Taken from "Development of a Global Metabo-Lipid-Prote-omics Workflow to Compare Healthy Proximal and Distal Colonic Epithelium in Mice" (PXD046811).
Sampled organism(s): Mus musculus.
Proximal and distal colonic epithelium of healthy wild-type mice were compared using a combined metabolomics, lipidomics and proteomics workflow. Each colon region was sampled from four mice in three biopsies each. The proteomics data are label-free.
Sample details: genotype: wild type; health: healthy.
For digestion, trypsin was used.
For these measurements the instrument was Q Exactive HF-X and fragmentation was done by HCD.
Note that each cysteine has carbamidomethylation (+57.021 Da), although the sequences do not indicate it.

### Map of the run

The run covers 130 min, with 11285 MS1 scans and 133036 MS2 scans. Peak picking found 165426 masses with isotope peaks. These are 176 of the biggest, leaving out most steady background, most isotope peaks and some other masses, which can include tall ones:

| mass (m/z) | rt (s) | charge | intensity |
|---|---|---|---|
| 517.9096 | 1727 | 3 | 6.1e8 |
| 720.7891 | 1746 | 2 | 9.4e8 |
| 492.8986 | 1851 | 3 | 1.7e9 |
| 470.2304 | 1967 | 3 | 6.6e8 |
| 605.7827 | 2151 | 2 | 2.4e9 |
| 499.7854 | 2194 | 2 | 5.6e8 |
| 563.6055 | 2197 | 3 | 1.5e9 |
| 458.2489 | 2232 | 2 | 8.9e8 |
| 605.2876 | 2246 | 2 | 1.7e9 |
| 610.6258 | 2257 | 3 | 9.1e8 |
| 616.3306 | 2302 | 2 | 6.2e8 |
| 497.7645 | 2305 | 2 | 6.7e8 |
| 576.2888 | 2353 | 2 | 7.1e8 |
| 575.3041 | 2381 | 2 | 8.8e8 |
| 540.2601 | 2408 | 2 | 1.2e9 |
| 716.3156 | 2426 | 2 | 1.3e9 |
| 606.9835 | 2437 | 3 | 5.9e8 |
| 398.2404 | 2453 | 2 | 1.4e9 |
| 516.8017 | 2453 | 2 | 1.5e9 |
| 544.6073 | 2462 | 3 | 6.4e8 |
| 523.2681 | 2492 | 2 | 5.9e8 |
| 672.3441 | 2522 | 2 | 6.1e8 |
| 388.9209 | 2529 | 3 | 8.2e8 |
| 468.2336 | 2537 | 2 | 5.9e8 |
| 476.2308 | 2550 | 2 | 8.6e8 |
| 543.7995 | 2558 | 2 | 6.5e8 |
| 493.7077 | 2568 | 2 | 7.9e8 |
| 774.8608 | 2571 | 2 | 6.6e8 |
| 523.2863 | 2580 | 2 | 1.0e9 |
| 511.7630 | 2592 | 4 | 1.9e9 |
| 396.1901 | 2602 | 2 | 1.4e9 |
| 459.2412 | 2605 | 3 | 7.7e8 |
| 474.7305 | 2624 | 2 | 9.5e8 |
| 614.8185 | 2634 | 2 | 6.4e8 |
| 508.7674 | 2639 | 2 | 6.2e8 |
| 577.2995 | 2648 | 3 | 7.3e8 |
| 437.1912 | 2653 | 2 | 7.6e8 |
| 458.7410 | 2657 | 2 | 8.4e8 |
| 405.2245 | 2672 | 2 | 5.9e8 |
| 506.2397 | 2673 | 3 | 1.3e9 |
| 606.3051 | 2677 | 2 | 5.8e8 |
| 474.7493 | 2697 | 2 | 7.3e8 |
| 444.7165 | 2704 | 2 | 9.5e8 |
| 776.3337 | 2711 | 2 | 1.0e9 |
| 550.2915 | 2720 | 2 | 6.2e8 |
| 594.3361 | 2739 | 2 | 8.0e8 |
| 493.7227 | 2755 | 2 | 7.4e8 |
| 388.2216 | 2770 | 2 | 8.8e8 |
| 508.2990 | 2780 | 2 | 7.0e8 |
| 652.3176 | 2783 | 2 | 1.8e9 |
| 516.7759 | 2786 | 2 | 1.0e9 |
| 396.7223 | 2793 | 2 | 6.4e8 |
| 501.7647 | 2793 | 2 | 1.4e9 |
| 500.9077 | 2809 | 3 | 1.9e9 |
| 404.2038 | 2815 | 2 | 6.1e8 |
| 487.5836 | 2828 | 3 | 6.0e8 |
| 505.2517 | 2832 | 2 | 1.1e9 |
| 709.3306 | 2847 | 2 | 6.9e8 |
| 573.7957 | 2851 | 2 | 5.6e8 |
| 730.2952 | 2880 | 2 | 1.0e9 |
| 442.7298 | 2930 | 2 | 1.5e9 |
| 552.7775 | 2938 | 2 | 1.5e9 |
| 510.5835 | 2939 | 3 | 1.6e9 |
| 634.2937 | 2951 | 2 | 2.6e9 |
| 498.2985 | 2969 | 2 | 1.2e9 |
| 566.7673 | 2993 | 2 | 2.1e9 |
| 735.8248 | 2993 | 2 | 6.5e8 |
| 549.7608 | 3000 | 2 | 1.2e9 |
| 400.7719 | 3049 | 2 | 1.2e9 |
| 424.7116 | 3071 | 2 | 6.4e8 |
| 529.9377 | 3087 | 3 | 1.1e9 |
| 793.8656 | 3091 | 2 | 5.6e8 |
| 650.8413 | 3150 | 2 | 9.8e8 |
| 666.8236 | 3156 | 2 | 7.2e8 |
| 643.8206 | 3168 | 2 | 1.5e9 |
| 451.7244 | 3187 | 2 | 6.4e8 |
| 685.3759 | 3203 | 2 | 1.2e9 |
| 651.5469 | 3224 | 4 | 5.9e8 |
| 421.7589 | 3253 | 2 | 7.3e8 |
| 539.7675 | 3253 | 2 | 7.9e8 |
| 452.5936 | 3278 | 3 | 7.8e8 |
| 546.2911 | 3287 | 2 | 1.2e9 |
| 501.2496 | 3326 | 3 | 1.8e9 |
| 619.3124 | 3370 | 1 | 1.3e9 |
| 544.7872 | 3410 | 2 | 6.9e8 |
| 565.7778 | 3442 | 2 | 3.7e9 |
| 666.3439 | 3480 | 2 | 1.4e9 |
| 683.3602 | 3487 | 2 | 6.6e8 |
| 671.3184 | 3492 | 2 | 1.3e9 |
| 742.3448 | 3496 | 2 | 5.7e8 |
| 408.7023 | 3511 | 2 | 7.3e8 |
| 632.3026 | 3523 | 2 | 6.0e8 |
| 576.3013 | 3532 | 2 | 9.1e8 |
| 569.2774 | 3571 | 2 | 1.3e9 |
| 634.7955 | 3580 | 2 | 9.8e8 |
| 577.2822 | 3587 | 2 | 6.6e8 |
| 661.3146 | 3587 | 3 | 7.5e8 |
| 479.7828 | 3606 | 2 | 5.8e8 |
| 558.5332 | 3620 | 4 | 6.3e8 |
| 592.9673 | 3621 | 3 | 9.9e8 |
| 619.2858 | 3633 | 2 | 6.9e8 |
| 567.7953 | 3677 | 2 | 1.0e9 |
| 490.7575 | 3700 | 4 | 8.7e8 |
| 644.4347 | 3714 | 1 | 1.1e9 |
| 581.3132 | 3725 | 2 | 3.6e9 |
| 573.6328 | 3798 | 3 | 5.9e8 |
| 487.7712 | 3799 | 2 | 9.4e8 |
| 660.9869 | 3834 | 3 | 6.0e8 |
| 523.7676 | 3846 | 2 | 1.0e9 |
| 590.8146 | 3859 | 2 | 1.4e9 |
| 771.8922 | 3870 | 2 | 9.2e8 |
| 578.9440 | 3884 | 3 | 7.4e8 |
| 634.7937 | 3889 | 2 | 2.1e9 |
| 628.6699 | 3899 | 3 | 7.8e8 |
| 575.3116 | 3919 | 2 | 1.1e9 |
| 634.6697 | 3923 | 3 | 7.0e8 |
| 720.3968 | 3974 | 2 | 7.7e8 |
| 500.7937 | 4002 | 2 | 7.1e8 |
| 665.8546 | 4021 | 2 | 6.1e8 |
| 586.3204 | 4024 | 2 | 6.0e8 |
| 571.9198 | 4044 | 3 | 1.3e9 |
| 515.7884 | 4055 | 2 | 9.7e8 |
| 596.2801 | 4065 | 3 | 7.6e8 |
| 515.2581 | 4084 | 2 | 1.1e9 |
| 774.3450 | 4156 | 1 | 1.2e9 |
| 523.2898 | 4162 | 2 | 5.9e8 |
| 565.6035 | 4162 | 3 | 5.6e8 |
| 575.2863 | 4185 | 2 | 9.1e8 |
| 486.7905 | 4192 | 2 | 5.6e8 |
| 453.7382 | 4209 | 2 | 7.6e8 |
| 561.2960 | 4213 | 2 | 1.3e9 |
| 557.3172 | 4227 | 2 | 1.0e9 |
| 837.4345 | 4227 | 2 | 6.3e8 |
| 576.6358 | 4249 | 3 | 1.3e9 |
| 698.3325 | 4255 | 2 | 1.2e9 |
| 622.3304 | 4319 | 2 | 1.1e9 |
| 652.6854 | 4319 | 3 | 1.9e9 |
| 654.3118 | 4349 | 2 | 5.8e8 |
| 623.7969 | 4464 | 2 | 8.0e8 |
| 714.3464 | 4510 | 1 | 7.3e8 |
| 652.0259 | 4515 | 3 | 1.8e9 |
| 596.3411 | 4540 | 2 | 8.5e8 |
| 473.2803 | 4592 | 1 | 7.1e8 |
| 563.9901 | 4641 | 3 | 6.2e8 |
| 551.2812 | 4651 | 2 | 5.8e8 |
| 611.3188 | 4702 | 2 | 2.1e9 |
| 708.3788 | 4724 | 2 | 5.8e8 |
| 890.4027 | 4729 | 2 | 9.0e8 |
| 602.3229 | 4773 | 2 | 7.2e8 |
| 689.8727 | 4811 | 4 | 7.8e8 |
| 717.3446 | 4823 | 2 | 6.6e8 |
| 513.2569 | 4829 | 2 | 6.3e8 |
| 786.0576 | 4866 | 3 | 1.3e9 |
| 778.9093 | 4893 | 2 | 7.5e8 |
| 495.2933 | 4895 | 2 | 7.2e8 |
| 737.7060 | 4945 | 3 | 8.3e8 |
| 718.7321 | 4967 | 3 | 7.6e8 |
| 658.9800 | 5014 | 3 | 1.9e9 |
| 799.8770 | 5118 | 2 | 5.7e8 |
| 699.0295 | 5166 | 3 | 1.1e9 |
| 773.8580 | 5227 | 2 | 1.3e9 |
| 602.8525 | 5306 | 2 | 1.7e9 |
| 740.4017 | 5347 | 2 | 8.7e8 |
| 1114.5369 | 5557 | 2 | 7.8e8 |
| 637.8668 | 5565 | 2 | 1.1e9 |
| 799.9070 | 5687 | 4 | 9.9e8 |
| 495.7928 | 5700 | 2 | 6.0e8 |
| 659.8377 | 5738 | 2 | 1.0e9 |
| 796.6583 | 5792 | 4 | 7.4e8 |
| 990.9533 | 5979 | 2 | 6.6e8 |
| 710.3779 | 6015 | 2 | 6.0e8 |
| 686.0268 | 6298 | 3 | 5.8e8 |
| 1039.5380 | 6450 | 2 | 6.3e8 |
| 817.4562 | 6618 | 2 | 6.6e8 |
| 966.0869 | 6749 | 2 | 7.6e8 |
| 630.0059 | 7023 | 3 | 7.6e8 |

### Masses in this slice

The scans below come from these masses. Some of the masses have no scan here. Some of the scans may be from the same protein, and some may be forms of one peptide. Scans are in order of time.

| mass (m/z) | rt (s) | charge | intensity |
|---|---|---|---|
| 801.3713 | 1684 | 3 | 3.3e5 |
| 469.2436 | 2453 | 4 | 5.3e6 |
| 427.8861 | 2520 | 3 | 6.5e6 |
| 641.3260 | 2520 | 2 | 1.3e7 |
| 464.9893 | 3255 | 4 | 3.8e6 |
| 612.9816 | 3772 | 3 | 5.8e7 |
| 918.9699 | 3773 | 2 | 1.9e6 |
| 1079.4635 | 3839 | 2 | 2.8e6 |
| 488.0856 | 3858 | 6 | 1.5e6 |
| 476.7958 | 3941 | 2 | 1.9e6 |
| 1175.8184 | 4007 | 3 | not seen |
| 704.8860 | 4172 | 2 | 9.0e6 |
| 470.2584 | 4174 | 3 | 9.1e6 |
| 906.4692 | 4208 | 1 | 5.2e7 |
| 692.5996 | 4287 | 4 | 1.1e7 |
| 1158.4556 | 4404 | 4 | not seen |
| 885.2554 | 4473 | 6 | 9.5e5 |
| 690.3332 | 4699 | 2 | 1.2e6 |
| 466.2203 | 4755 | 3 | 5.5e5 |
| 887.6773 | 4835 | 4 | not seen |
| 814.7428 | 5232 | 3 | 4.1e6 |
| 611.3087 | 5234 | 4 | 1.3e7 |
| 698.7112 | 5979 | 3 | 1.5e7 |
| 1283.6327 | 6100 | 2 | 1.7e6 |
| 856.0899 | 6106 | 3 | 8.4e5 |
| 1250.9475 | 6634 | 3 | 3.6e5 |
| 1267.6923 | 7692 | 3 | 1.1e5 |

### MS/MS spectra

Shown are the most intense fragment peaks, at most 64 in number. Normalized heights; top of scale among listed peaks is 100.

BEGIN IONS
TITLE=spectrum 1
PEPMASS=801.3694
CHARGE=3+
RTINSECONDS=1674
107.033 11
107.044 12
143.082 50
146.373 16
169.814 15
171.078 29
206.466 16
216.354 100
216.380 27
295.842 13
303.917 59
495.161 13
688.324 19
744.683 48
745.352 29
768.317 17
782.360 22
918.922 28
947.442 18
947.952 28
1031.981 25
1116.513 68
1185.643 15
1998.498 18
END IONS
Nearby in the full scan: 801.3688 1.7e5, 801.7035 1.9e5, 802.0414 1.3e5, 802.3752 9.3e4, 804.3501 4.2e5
Explained peaks: none
Rank 1: unassigned

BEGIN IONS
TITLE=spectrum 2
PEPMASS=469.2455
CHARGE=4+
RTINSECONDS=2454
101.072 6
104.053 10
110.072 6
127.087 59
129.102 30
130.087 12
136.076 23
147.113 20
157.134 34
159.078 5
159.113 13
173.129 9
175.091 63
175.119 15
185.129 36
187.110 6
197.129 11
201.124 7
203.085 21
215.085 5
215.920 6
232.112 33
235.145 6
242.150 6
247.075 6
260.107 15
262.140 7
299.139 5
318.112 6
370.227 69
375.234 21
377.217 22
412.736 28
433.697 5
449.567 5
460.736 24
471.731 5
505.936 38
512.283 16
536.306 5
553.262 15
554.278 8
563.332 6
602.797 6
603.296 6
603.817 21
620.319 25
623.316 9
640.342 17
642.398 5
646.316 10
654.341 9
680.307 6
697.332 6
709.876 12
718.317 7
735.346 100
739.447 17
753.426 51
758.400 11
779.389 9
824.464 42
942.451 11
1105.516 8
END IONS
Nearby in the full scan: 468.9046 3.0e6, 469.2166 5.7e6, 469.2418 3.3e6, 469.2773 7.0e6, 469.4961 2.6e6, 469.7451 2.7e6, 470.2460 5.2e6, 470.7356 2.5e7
Explained peaks:
- Q immonium, 101.072
- H immonium, 110.072
- y1, 175.119
- a2, 232.112
- b2, 260.107
- y13 3+, 505.936
- y12 2+, 709.876
- y13 2+, 758.400
Rank 1: CVVPGQAHAQVTWHKR - 90%
Protein: Basement membrane-specific heparan sulfate proteoglycan core protein (Hspg2, Q05793)
Looks chimeric with: IAIQHLDK (2+), giving y1 147.113, b2 185.129, y2 262.140, y4 512.283, b5 563.332, y5 640.342, y6 753.426, y7 824.464

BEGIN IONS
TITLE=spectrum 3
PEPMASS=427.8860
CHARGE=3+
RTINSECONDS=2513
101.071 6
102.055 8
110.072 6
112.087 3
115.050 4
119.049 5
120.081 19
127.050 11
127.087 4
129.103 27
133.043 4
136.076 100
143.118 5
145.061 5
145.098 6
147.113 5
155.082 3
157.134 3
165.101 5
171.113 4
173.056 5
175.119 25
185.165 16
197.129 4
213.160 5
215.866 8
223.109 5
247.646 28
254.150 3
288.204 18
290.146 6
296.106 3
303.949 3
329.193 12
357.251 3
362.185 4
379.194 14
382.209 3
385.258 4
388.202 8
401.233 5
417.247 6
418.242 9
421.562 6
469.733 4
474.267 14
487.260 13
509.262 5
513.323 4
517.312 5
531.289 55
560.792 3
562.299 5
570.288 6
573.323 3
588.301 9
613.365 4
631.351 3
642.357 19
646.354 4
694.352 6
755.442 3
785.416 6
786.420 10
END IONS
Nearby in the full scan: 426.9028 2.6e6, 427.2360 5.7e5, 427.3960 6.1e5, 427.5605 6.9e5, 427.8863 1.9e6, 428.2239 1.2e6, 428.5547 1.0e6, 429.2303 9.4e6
Explained peaks:
- E immonium, 102.055
- R-NH3 immonium, 112.087
- int GG, 115.050
- Y immonium, 136.076
- a2, 145.061
- b2, 173.056
- y1, 175.119
- y2, 288.204
- b4-H2O, 382.209
- y3, 417.247
- y4, 474.267
- y5, 531.289
- b6-H2O, 570.288
- b6, 588.301
- y6, 694.352
Rank 1: GDKVTSYGGELR - 99%
Protein: Basement membrane-specific heparan sulfate proteoglycan core protein (Hspg2, Q05793)

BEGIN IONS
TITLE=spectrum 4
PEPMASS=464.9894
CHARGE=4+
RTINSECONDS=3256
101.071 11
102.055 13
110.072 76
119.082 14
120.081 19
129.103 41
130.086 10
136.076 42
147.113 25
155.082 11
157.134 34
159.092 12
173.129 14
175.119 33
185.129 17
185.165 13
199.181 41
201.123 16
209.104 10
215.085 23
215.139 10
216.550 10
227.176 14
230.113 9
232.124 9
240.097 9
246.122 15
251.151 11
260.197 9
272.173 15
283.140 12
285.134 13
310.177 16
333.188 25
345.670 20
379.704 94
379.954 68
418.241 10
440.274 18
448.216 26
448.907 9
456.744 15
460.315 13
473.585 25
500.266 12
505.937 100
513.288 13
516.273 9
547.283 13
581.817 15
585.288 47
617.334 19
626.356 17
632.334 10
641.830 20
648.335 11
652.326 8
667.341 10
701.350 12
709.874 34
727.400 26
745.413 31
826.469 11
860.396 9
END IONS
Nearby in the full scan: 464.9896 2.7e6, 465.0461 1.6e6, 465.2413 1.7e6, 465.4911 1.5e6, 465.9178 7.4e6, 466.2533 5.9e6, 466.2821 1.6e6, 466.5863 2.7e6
Explained peaks:
- Q immonium, 101.071
- H immonium, 110.072
- W immonium, 159.092
- y1, 175.119
- y3, 440.274
- y11 3+, 448.907
- y13 3+, 500.266
- y8 2+, 513.288
- y9 2+, 581.817
- y10 2+, 617.334
- y4, 626.356
- y5, 727.400
- y6, 826.469
Rank 1: CVVPGQ[Ammonia-loss]AHAQVTWHKR - 60%
Protein: Basement membrane-specific heparan sulfate proteoglycan core protein (Hspg2, Q05793), if the peptide is right

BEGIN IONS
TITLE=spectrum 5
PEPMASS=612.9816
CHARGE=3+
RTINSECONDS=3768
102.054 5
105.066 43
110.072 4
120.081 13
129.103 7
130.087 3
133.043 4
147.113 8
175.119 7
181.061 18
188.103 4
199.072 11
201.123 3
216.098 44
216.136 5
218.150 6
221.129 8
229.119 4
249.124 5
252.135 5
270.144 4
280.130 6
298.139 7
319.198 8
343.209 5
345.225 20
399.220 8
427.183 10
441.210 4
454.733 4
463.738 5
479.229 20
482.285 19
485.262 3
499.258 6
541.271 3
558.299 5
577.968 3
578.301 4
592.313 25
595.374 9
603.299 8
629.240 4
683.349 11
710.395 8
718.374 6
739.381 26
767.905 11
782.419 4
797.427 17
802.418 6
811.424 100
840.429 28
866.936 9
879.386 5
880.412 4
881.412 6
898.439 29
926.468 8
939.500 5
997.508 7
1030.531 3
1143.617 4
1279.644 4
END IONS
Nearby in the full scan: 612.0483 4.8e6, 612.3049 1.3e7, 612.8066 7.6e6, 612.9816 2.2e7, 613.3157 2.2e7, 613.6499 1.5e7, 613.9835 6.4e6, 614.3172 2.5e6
Explained peaks:
- F immonium, 120.081
- y1-H2O, 129.103
- y1-NH3, 130.087
- C(cam) immonium, 133.043
- y1, 147.113
- a2, 188.103
- b2-NH3, 199.072
- y2-NH3, 201.123
- b2, 216.098
- y2, 218.150
- int TF-CO, 221.129
- int TF, 249.124
- y3, 319.198
- int SVR, 343.209
- b9-NH3 2+, 441.210
- y4, 479.229
- b10 2+, 499.258
- b5-NH3, 541.271
- b5, 558.299
- y5, 592.313
- y13 2+, 718.374
- y6, 739.381
- y14 2+, 767.905
- y15-H2O 2+, 802.418
- y15 2+, 811.424
- y7, 840.429
- y16-NH3 2+, 866.936
- b9-NH3, 881.412
- b9, 898.439
- y8, 939.500
- b10, 997.508
- y12, 1279.644
Rank 1: SQSVRPGADVTFICTAK - 99%
Protein: Basement membrane-specific heparan sulfate proteoglycan core protein (Hspg2, Q05793)

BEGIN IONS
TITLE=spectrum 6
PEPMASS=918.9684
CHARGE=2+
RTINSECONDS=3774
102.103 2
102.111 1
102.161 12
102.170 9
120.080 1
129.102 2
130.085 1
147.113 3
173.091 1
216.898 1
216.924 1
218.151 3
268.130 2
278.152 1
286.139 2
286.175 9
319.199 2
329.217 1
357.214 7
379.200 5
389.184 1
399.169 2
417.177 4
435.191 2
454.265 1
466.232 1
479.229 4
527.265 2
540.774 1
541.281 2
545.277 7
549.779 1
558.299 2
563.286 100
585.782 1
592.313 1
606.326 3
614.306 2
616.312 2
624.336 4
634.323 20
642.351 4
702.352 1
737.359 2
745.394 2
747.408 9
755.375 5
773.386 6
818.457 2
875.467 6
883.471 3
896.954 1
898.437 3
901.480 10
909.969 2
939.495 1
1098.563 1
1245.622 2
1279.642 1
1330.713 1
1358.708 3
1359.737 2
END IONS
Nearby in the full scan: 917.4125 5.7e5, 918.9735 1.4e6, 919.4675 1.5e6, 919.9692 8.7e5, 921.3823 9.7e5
The same neutral mass as scan 5, in a different charge state and at about the same time. Recurring here: that scan's b9, y1, y2, y3, y4, y5, y8 and y12.
Explained peaks:
- F immonium, 120.080
- y1-H2O, 129.102
- y1-NH3, 130.085
- y1, 147.113
- int TA, 173.091
- y2, 218.151
- int ADV, 286.139
- y3, 319.199
- y4, 479.229
- b11-H2O 2+, 540.774
- b5-NH3, 541.281
- b11 2+, 549.779
- b5, 558.299
- y10 2+, 563.286
- y5, 592.313
- b12-H2O 2+, 614.306
- b9, 898.437
- precursor-H2O 2+, 909.969
- y8, 939.495
- b11, 1098.563
- b12, 1245.622
- y12, 1279.642
- a13, 1330.713
- b13, 1358.708
Rank 1: SQSVRPGADVTFICTAK - 99%
Protein: Basement membrane-specific heparan sulfate proteoglycan core protein (Hspg2, Q05793)

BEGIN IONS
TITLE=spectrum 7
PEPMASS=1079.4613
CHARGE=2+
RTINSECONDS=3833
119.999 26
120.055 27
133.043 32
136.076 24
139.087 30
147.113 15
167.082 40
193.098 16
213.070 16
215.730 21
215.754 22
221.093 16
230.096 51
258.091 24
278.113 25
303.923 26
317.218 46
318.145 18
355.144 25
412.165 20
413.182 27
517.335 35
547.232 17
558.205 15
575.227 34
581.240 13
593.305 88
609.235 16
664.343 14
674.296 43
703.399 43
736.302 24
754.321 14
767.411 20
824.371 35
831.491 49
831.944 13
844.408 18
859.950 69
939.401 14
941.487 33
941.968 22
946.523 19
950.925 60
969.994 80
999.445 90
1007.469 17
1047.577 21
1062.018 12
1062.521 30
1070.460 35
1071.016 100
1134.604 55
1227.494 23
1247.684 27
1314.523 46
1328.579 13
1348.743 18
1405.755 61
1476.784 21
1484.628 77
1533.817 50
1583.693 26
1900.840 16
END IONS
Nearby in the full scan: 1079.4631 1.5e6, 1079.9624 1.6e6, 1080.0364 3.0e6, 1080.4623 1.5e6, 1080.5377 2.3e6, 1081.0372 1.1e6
Explained peaks:
- a1, 133.043
- Y immonium, 136.076
- a2, 230.096
- b2, 258.091
- int PGY, 318.145
- b3, 355.144
- b4, 412.165
- a5, 547.232
- b5, 575.227
- y5, 593.305
- y6, 664.343
- b6, 674.296
- y7, 824.371
- b8, 844.408
- y8, 939.401
- y17 2+, 950.925
- y18 2+, 999.445
- precursor-H2O 2+, 1070.460
- y10, 1227.494
- y11, 1314.523
- y13, 1484.628
- y14, 1583.693
- y17, 1900.840
Rank 1: CPPGYVGLSCQDCAPGYTR - 99%
Protein: Basement membrane-specific heparan sulfate proteoglycan core protein (Hspg2, Q05793)
Looks chimeric with: GYGYGQGAGTLSTDKGESLGIK (2+), giving y1 147.113, b2 221.093, b3 278.113, y3 317.218, y5 517.335, y7 703.399, b8 754.321, y8 831.491, y9 946.523, y11 1134.604, y12 1247.684, b14 1328.579, y14 1405.755, y15 1476.784, y16 1533.817

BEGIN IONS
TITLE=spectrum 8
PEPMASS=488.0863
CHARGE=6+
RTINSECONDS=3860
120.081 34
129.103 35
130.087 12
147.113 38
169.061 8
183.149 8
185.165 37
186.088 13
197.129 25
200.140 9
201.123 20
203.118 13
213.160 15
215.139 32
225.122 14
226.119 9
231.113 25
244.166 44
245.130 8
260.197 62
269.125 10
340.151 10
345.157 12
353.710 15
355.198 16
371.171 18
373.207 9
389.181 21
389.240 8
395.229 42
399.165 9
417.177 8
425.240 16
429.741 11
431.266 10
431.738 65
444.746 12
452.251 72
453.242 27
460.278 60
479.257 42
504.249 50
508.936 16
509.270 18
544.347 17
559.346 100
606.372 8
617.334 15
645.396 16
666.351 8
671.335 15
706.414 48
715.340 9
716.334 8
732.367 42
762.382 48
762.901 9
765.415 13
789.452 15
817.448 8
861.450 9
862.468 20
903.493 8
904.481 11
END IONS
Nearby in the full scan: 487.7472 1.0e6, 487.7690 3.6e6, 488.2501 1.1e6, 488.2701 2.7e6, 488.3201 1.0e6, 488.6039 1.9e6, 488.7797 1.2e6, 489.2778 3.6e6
Explained peaks:
- y5-H2O 2+, 355.198
- y13 3+, 508.936
- y13 3+ 13C, 509.270
- y10 2+, 617.334
- y17 3+, 666.351
- y13 2+, 762.901
Rank 1: VAEGQTLDLNCVVPGHAHAQVTWHKR - 60%
Protein: Basement membrane-specific heparan sulfate proteoglycan core protein (Hspg2, Q05793), if the peptide is right

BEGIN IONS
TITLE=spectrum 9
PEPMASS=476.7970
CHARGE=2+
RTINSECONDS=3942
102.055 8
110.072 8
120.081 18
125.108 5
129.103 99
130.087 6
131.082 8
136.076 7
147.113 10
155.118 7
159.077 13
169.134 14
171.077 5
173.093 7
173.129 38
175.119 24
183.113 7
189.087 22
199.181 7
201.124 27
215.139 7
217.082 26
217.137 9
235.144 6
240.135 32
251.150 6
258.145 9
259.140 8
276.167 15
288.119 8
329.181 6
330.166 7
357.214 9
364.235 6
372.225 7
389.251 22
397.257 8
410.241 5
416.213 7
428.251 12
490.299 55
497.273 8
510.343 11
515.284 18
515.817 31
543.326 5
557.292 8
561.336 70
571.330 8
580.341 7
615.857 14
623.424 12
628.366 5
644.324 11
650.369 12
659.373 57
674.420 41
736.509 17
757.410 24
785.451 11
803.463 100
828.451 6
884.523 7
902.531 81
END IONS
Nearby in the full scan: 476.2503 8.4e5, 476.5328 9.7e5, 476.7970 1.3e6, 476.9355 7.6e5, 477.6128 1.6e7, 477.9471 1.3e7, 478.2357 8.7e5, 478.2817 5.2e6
Explained peaks:
- E immonium, 102.055
- H immonium, 110.072
- y1-H2O, 129.103
- y1-NH3, 130.087
- y1, 147.113
- a2, 189.087
- b2, 217.082
- b3, 330.166
- y3, 397.257
- y4, 510.343
- y5, 623.424
- y6, 736.509
Rank 1: SELLLHLK - 90%
Protein: Ras association domain-containing protein 2 (Rassf2, Q8BMS9)

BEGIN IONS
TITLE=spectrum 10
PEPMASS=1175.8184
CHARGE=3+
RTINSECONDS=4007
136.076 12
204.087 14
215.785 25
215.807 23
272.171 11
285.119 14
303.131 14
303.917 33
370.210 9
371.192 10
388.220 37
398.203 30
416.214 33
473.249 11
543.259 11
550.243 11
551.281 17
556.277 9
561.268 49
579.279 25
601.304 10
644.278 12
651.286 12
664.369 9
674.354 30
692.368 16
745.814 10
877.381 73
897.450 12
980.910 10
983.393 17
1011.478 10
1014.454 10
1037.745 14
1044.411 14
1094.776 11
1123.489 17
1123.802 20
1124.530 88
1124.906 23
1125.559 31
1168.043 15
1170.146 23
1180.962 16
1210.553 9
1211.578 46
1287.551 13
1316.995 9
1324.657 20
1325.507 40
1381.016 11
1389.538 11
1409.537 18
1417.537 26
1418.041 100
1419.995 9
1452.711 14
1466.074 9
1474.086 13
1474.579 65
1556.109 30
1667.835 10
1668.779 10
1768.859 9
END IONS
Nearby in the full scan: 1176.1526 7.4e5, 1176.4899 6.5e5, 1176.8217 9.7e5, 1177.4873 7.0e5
Explained peaks:
- Y immonium, 136.076
- b4-H2O, 285.119
- b4, 303.131
- a5, 388.220
- b5-H2O, 398.203
- b5, 416.214
- y5, 550.243
- a6, 551.281
- b6-H2O, 561.268
- b6, 579.279
- y11 2+, 644.278
- y6, 651.286
- a7, 664.369
- b7-H2O, 674.354
- b7, 692.368
- y8, 877.381
- y9, 1014.454
- precursor-NH3 3+, 1170.146
- y11, 1287.551
- y24 2+, 1417.537
- y25 2+, 1474.086
Rank 1: TGSGLYLGQCELCECNGHSDLCHPETGACSR - 90%
Protein: Basement membrane-specific heparan sulfate proteoglycan core protein (Hspg2, Q05793)

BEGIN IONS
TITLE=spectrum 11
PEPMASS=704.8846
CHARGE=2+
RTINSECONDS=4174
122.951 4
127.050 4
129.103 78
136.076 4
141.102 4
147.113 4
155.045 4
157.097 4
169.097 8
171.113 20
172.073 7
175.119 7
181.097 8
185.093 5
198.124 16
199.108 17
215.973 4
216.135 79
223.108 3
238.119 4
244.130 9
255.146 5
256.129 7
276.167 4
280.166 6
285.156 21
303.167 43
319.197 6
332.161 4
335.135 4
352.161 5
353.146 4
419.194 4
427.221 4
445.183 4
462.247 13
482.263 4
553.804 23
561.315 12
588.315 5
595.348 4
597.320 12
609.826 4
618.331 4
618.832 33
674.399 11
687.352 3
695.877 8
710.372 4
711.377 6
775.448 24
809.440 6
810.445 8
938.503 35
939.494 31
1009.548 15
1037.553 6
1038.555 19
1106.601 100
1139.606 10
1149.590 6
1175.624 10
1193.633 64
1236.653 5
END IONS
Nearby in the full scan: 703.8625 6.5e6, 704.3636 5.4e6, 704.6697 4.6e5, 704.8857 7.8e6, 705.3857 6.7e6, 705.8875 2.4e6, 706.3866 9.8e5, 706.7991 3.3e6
Explained peaks:
- Y immonium, 136.076
- int PA-CO, 141.102
- int SP-CO, 157.097
- int PA, 169.097
- y1, 175.119
- int SP, 185.093
- b2-H2O, 198.124
- b2-NH3, 199.108
- b2, 216.135
- int SPA-H2O, 238.119
- int SPA, 256.129
- y2, 276.167
- b3-H2O, 285.156
- b3, 303.167
- int PAY, 332.161
- int SPAY, 419.194
- y3, 462.247
- y9 2+, 553.804
- y4, 561.315
- y10-H2O 2+, 588.315
- y10 2+, 597.320
- y5, 674.399
- precursor-H2O 2+, 695.877
- y6, 775.448
- y7, 938.503
- y8, 1009.548
- y9, 1106.601
- y10-H2O, 1175.624
- y10, 1193.633
Rank 1: SKSPAYTLVWTR - 99%
Protein: Basement membrane-specific heparan sulfate proteoglycan core protein (Hspg2, Q05793)
Looks chimeric with: GNPTVEVDLYTAK (2+), giving y1 147.113, b2 172.073, y3 319.197, y4 482.263, y5 595.348, y6 710.372, y7 809.440, y9 1037.553

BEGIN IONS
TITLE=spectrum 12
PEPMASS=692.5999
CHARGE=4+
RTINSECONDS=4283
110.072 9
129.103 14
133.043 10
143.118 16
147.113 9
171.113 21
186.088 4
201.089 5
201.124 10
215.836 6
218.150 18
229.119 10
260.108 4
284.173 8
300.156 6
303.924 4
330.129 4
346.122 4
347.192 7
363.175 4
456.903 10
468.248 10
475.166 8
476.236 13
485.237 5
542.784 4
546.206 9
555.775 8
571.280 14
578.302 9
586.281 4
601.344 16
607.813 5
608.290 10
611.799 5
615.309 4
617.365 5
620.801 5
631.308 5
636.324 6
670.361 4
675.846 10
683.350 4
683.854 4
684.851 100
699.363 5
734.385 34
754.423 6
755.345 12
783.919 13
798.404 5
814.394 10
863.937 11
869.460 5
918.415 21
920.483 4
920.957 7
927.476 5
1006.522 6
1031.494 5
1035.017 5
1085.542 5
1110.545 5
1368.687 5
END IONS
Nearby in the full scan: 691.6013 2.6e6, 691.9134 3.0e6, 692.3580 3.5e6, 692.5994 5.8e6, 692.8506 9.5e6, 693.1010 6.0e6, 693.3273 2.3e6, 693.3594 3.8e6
Explained peaks:
- H immonium, 110.072
- y1-H2O, 129.103
- C(cam) immonium, 133.043
- a2, 143.118
- y1, 147.113
- b2, 171.113
- int GQ, 186.088
- int AE, 201.089
- int VT, 201.124
- int LD, 229.119
- int CV, 260.108
- y2, 284.173
- b3, 300.156
- int PGHA, 363.175
- y12 3+, 456.903
- b5, 485.237
- b6, 586.281
- y10 2+, 607.813
- y11 2+, 636.324
- y5, 670.361
- y12-H2O 2+, 675.846
- y12 2+, 684.851
- b7, 699.363
- y13 2+, 734.385
- y14 2+, 783.919
- b8, 814.394
- y15 2+, 863.937
- y7, 869.460
- y16 2+, 920.957
- b9, 927.476
- y8, 1006.522
- y18 2+, 1035.017
- y12, 1368.687
Rank 1: VAEGQTLDLNCVVPGHAHAQVTWHK - 99%
Protein: Basement membrane-specific heparan sulfate proteoglycan core protein (Hspg2, Q05793)

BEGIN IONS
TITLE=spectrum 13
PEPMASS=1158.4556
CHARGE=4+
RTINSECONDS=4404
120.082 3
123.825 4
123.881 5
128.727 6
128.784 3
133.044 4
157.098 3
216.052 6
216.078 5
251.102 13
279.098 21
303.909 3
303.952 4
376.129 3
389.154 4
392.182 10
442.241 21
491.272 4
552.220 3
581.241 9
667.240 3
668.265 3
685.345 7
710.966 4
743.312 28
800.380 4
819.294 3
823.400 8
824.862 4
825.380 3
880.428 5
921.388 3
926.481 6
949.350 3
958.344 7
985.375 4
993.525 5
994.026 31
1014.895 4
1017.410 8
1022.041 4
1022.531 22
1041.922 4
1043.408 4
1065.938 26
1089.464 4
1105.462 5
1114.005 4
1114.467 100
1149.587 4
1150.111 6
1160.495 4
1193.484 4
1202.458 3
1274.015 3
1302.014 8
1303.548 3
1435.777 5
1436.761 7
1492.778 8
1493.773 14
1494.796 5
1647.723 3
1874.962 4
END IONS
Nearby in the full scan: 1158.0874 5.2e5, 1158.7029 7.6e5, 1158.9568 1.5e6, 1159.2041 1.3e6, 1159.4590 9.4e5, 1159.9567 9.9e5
Explained peaks:
- F immonium, 120.082
- C(cam) immonium, 133.044
- a2, 251.102
- b2, 279.098
- int GCAS, 376.129
- int LCD, 389.154
- b3, 392.182
- y4, 491.272
- b4, 552.220
- int PPPCE, 581.241
- b5, 667.240
- y6, 685.345
- y18 3+, 710.966
- y19 3+, 743.312
- y7, 800.380
- b16-H2O 2+, 949.350
- b16 2+, 958.344
- b17 2+, 1014.895
- y17 2+, 1017.410
- b18 2+, 1043.408
- y18 2+, 1065.938
- y9, 1089.464
- y19-H2O 2+, 1105.462
- y19 2+, 1114.467
- y10, 1160.495
- y21 2+, 1193.484
- b21 2+, 1202.458
- y23 2+, 1302.014
Rank 1: DYLCDGQEDCRDGSDELGCASPPPCEPNEFACEN[Deamidated]GHCALK - 90%
Protein: Basement membrane-specific heparan sulfate proteoglycan core protein (Hspg2, Q05793)

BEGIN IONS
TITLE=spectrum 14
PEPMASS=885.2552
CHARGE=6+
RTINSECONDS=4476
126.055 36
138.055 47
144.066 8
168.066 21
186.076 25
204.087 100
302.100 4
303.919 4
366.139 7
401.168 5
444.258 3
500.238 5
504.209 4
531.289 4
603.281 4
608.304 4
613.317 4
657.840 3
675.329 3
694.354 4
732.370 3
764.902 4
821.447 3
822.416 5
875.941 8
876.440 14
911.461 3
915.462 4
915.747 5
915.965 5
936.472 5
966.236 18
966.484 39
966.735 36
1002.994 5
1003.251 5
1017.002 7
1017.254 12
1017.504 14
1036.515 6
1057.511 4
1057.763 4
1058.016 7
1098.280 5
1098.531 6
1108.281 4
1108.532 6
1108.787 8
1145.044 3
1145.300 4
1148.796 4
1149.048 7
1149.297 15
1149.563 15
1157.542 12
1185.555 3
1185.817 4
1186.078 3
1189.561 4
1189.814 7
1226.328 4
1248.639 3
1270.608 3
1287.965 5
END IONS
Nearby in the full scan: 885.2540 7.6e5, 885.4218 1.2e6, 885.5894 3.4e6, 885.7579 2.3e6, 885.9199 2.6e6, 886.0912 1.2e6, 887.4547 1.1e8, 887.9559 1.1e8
Explained peaks:
- HexNAc fragment oxonium, 138.055
- HexNAc fragment oxonium, 144.066
- HexNAc-2H2O oxonium, 168.066
- HexNAc-H2O oxonium, 186.076
- HexNAc oxonium, 204.087
- HexHexNAc oxonium, 366.139
- b8 2+, 500.238
- y11 2+, 608.304
- y12 2+, 657.840
- b11 2+, 675.329
- Y4 6+, 732.370
- y14 2+, 764.902
- y15 2+, 821.447
- Y0 4+, 915.462
- Y1 4+, 966.236
- Y1 4+ 13C, 966.484
- Y1 4+ 13C2, 966.735
- Y2 4+, 1017.002
- Y2 4+ 13C, 1017.254
- Y2 4+ 13C2, 1017.504
Rank 1: IRDQELEDNVHISPN[Glycan:HexNAc5Hex3Fuc1]GSIITIVGTRPSNHGAYR - 90%
Protein: a variant or close relative of Basement membrane-specific heparan sulfate proteoglycan core protein (Hspg2, Q05793)

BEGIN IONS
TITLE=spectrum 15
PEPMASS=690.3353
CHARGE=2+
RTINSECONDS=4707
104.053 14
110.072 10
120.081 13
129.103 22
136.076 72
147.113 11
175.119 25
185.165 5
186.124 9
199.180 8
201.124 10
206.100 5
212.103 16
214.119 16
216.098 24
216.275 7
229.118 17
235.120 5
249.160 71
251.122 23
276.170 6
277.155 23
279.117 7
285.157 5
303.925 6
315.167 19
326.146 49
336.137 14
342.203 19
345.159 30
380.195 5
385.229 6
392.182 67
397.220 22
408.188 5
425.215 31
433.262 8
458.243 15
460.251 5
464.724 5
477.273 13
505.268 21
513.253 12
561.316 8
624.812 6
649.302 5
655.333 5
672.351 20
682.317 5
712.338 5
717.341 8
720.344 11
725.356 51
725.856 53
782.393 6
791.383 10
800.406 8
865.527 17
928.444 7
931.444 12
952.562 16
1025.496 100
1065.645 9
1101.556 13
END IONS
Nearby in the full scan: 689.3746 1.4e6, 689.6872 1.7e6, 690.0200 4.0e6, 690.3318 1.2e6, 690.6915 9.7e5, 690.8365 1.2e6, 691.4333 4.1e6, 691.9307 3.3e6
Explained peaks:
- M immonium, 104.053
- H immonium, 110.072
- F immonium, 120.081
- y1-H2O, 129.103
- y1, 147.113
- a2, 251.122
- b2, 279.117
- b3, 336.137
- y11 2+, 624.812
- y7-H2O, 782.393
- y7, 800.406
- y8, 931.444
- y10, 1101.556
Rank 1: MFGLMNSHAMLK - 90%
Protein: Basement membrane-specific heparan sulfate proteoglycan core protein (Hspg2, Q05793)

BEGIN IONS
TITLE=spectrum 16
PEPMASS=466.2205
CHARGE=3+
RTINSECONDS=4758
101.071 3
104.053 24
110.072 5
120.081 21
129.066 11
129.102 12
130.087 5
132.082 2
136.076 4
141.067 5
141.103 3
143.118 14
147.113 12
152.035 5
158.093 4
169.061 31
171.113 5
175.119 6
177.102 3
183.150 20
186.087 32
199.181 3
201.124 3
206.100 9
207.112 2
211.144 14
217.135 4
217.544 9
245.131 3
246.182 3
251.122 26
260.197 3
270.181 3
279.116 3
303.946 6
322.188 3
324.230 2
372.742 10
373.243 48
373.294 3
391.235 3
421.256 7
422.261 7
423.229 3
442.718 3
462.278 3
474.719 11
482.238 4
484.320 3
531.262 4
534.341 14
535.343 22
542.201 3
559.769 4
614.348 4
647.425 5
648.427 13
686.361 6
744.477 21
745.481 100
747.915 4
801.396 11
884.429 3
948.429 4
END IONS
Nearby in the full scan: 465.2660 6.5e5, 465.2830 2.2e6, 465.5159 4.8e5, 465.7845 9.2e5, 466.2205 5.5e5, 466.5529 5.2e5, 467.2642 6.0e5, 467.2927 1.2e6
Relative to scan 15, this peptide measures about 16.98 Da heavier. Shared peaks include that scan's b2 and y1. Shifted by that mass: that scan's y8 to 948.429.
Explained peaks:
- M immonium, 104.053
- H immonium, 110.072
- F immonium, 120.081
- y1-H2O, 129.102
- y1-NH3, 130.087
- y1, 147.113
- a2, 251.122
- y2, 260.197
- b2, 279.116
- y3, 391.235
- y8-CH4SO 2+, 442.718
- y4, 462.278
- y8 2+, 474.719
- y9 2+, 531.262
- y10 2+, 559.769
- y6, 686.361
- y7, 801.396
- y8-CH4SO, 884.429
- y8, 948.429
Rank 1: MFGLM[Oxidation]N[Deamidated]SHAMLK - 98%
Protein: Basement membrane-specific heparan sulfate proteoglycan core protein (Hspg2, Q05793)

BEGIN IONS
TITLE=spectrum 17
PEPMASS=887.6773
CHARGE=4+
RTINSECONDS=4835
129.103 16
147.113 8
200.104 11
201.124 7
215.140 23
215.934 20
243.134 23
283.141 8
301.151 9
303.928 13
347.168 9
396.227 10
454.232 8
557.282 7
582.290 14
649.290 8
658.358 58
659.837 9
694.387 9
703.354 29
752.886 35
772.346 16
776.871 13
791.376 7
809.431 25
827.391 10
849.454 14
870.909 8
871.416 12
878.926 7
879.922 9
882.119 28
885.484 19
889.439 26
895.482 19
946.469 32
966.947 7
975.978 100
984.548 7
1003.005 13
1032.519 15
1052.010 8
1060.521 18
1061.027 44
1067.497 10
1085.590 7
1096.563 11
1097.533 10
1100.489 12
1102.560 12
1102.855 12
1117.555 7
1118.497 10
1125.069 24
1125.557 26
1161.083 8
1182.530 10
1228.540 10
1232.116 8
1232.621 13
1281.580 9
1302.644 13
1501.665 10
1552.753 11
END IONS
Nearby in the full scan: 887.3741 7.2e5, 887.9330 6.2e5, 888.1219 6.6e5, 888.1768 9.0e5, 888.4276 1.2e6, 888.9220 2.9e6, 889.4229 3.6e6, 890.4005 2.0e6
Explained peaks:
- y1-H2O, 129.103
- y1, 147.113
- a2, 215.140
- b2, 243.134
- y4, 557.282
- b13-H2O 2+, 649.290
- y11 2+, 659.837
- y12 2+, 703.354
- y13 2+, 752.886
- b15 2+, 772.346
- y14 2+, 809.431
- b8, 827.391
- y15 2+, 889.439
- y7, 895.482
- y16 2+, 946.469
- y17 2+, 1003.005
- y18-NH3 2+, 1052.010
- y18 2+, 1060.521
- b11, 1100.489
- b12, 1228.540
Rank 1: IESSSSHVSEGQSLDLNCLVSGQTHPQISWHK - 99%
Protein: a variant or close relative of Basement membrane-specific heparan sulfate proteoglycan core protein (Hspg2, Q05793)

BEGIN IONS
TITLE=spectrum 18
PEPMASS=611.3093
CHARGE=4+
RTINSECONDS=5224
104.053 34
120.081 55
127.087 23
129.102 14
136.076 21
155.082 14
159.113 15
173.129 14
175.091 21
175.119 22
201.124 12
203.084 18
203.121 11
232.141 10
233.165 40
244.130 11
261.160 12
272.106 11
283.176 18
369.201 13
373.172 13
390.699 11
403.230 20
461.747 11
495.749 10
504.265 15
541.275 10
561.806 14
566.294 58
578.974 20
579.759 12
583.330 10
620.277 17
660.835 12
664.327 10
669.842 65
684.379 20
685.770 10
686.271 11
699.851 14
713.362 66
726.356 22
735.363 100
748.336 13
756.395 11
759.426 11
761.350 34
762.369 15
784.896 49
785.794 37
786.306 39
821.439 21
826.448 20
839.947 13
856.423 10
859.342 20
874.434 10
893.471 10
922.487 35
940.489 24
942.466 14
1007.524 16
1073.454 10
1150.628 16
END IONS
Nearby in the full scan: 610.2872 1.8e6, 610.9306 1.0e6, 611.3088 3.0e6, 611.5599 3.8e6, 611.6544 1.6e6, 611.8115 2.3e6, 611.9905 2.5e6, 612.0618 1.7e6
Explained peaks:
- M immonium, 104.053
- int LS-CO, 173.129
- a2, 175.091
- y1, 175.119
- int LS, 201.124
- b2, 203.084
- y2, 232.141
- int SVG, 244.130
- b3-H2O, 272.106
- y3, 369.201
- int GLSD, 373.172
- y8 2+, 461.747
- b6-H2O, 541.275
- y10 2+, 561.806
- y5, 583.330
- y12-H2O 2+, 660.835
- y12 2+, 669.842
- y6, 684.379
- y13-H2O 2+, 726.356
- y13 2+, 735.363
- b8, 761.350
- y14 2+, 784.896
- y7, 821.439
- b9-H2O, 856.423
- b9, 874.434
- y8, 922.487
- y17 2+, 942.466
Rank 1: MASVGLSDIVMDTTVTHTTIHGR - 99%
Protein: Basement membrane-specific heparan sulfate proteoglycan core protein (Hspg2, Q05793)
Looks chimeric with: GPGVDKEPLNLFYVER (3+), giving b2 155.082, y3 403.230, y4 566.294, y5 713.362, y6 826.448, b9 893.471, y7 940.489, y9 1150.628

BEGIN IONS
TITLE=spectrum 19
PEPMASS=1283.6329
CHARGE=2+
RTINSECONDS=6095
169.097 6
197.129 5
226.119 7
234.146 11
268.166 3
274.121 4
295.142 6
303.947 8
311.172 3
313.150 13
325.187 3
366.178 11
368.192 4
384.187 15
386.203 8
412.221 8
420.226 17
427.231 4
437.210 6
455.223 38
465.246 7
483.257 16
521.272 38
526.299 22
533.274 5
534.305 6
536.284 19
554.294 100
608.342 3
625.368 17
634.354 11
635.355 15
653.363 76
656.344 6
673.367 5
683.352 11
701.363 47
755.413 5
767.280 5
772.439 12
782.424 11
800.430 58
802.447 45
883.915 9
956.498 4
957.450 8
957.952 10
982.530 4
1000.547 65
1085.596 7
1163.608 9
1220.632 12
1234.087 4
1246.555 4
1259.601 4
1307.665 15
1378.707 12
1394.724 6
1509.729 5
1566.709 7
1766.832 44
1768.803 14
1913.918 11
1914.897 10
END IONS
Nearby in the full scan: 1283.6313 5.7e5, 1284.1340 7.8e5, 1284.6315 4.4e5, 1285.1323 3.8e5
Explained peaks:
- int PA, 169.097
- b2, 197.129
- int PAG, 226.119
- y2, 234.146
- b3, 268.166
- int WS, 274.121
- int PAGS, 313.150
- b4, 325.187
- int PAGSA, 384.187
- b5, 412.221
- y3, 420.226
- int PAGSAA, 455.223
- b6-H2O, 465.246
- b6, 483.257
- y4, 521.272
- a7, 526.299
- b7-H2O, 536.284
- b7, 554.294
- a8, 625.368
- y5, 634.354
- b8-H2O, 635.355
- b8, 653.363
- int PAITWS, 656.344
- a9, 772.439
- b9-H2O, 782.424
- b9, 800.430
- y7, 802.447
- y16 2+, 883.915
- y17 2+, 957.450
- y17 2+ 13C, 957.952
- y9-H2O, 982.530
- y9, 1000.547
- y10, 1163.608
- y11, 1220.632
- y24 2+, 1234.087
- b13, 1259.601
- y12, 1307.665
- y13, 1378.707
- y14, 1509.729
- b16, 1566.709
- y16, 1766.832
- b20-H2O, 1914.897
Rank 1: VPAGSAAVFPCMASGYPTPAITWSK - 99%
Protein: Basement membrane-specific heparan sulfate proteoglycan core protein (Hspg2, Q05793)

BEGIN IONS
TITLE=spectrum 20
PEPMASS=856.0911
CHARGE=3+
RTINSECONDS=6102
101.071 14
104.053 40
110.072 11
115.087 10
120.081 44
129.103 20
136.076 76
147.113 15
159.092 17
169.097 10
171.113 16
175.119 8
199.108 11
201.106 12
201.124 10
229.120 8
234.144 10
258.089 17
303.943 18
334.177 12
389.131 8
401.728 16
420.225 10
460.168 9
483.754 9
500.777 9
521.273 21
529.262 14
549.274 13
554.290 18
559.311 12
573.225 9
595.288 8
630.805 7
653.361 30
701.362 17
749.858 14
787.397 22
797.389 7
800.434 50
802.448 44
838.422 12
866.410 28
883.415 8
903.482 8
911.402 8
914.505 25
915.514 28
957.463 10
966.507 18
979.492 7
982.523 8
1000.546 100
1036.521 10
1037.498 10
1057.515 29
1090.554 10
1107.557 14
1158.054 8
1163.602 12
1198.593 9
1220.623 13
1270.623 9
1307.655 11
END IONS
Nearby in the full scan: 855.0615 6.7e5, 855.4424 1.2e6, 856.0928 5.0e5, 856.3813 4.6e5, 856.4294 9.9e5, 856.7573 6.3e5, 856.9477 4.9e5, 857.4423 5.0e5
Same neutral mass as scan 19, in a different charge state and at about the same time. The peaks in common include scan 19's y3, y4, y7, y9, y10, y11, y12 and y17 2+.
Explained peaks:
- M immonium, 104.053
- F immonium, 120.081
- y1-H2O, 129.103
- Y immonium, 136.076
- y1, 147.113
- W immonium, 159.092
- int PA, 169.097
- int AV, 171.113
- int PT, 199.108
- y2, 234.144
- int PC, 258.089
- int PCM, 389.131
- y7 2+, 401.728
- y3, 420.225
- int PCMA, 460.168
- y9 2+, 500.777
- y4, 521.273
- b7, 554.290
- b8, 653.361
- b9, 800.434
- y7, 802.448
- y8, 903.482
- y17 2+, 957.463
- y9-H2O, 982.523
- y9, 1000.546
- b11, 1057.515
- y10, 1163.602
- y11, 1220.623
- y12, 1307.655
Rank 1: VPAGSAAVFPCMASGYPTPAITWSK - 98%
Protein: Basement membrane-specific heparan sulfate proteoglycan core protein (Hspg2, Q05793)

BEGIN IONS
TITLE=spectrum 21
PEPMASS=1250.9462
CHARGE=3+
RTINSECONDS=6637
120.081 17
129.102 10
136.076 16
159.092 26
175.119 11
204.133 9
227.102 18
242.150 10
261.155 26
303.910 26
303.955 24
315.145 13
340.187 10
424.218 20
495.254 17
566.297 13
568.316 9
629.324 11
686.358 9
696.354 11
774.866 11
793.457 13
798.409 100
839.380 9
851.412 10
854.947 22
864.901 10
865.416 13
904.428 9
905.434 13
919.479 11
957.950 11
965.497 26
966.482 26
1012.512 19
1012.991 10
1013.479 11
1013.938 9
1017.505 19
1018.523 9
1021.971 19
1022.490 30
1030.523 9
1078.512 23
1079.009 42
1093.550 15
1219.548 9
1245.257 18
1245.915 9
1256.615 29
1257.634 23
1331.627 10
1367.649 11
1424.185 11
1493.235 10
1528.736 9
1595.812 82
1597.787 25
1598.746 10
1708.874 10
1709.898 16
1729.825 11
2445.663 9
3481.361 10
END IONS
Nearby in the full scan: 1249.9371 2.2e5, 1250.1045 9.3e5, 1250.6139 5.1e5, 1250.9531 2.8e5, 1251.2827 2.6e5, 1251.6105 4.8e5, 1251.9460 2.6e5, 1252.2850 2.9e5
Explained peaks:
- F immonium, 120.081
- y1-H2O, 129.102
- Y immonium, 136.076
- W immonium, 159.092
- y2, 204.133
- int PE, 227.102
- int QL, 242.150
- y3, 261.155
- int WQ, 315.145
- int LPE, 340.187
- y4, 424.218
- y5, 495.254
- y6, 566.297
- b14-NH3 2+, 774.866
- y8, 793.457
- y15 2+, 798.409
- y16 2+, 854.947
- b15 2+, 864.901
- b8, 904.428
- b16 2+, 957.950
- y10, 965.497
- b17-NH3 2+, 1013.479
- b9, 1017.505
- b17 2+, 1021.971
- b18 2+, 1078.512
- b18 2+ 13C, 1079.009
- y11, 1093.550
- precursor-NH3 3+, 1245.257
- y12, 1256.615
- b12, 1331.627
- y24 2+, 1367.649
- y25 2+, 1424.185
- y15, 1595.812
- y16, 1708.874
Rank 1: LSFSNFAHLGQESFYWQLPEIYQGDKVAAYGGK - 99%
Protein: Basement membrane-specific heparan sulfate proteoglycan core protein (Hspg2, Q05793)

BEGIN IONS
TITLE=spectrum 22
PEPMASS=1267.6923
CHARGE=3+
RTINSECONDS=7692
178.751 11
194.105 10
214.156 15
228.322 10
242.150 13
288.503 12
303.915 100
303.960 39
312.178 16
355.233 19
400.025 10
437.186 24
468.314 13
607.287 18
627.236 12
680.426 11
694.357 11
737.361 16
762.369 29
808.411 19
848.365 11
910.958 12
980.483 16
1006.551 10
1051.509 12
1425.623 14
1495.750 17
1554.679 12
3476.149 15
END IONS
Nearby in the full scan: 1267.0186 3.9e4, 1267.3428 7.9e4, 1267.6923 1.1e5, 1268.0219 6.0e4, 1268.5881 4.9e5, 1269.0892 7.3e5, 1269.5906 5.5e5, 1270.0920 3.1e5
Explained peaks:
- a2, 214.156
- b2, 242.150
- y2, 312.178
- b3, 355.233
- b4, 468.314
- y15 2+, 762.369
- y18 2+, 910.958
- y29 2+, 1495.750
Rank 1: QILLLDLSTGSILWSQPLPSLPGGPPSTSLMTADHR as its M+2 isotope - 60%
Protein: Protein FAM234A (Fam234a, Q8C0Z1), if the peptide is right

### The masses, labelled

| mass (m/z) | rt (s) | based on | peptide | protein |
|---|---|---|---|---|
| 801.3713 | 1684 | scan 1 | not assigned | - |
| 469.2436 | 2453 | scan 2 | CVVPGQAHAQVTWHKR | Hspg2 |
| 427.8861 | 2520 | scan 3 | GDKVTSYGGELR | Hspg2 |
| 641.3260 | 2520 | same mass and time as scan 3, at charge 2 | GDKVTSYGGELR | Hspg2 |
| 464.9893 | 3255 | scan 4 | CVVPGQ[Ammonia-loss]AHAQVTWHKR (uncertain) | Hspg2, if the peptide is right |
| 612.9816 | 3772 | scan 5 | SQSVRPGADVTFICTAK | Hspg2 |
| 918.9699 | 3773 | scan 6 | SQSVRPGADVTFICTAK | Hspg2 |
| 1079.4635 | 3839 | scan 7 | CPPGYVGLSCQDCAPGYTR | Hspg2 |
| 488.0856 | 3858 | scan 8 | VAEGQTLDLNCVVPGHAHAQVTWHKR (uncertain) | Hspg2, if the peptide is right |
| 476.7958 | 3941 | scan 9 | SELLLHLK | Rassf2 |
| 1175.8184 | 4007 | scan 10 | TGSGLYLGQCELCECNGHSDLCHPETGACSR | Hspg2 |
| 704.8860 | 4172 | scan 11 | SKSPAYTLVWTR | Hspg2 |
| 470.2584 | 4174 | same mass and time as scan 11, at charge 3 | SKSPAYTLVWTR | Hspg2 |
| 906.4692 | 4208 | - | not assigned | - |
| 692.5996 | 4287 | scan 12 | VAEGQTLDLNCVVPGHAHAQVTWHK | Hspg2 |
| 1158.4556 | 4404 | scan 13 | DYLCDGQEDCRDGSDELGCASPPPCEPNEFACEN[Deamidated]GHCALK | Hspg2 |
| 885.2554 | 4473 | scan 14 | IRDQELEDNVHISPN[Glycan:HexNAc5Hex3Fuc1]GSIITIVGTRPSNHGAYR | a variant or close relative of Hspg2 |
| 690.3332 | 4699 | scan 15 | MFGLMNSHAMLK | Hspg2 |
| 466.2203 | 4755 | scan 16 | MFGLM[Oxidation]N[Deamidated]SHAMLK | Hspg2 |
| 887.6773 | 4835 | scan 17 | IESSSSHVSEGQSLDLNCLVSGQTHPQISWHK | a variant or close relative of Hspg2 |
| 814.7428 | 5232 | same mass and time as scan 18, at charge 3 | MASVGLSDIVMDTTVTHTTIHGR | Hspg2 |
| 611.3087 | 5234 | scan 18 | MASVGLSDIVMDTTVTHTTIHGR | Hspg2 |
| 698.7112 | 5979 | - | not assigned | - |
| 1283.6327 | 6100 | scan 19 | VPAGSAAVFPCMASGYPTPAITWSK | Hspg2 |
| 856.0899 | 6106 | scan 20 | VPAGSAAVFPCMASGYPTPAITWSK | Hspg2 |
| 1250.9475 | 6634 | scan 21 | LSFSNFAHLGQESFYWQLPEIYQGDKVAAYGGK | Hspg2 |
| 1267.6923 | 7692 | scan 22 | QILLLDLSTGSILWSQPLPSLPGGPPSTSLMTADHR as its M+2 isotope (uncertain) | Fam234a, if the peptide is right |

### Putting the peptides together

- Scans 2, 3, 5, 6, 7, 10, 11, 12, 13, 14, 15, 16, 17, 18, 19, 20 and 21: 14 peptides of Basement membrane-specific heparan sulfate proteoglycan core protein (Hspg2, Q05793) or of its close relatives. Scans 4 and 8 may belong here too.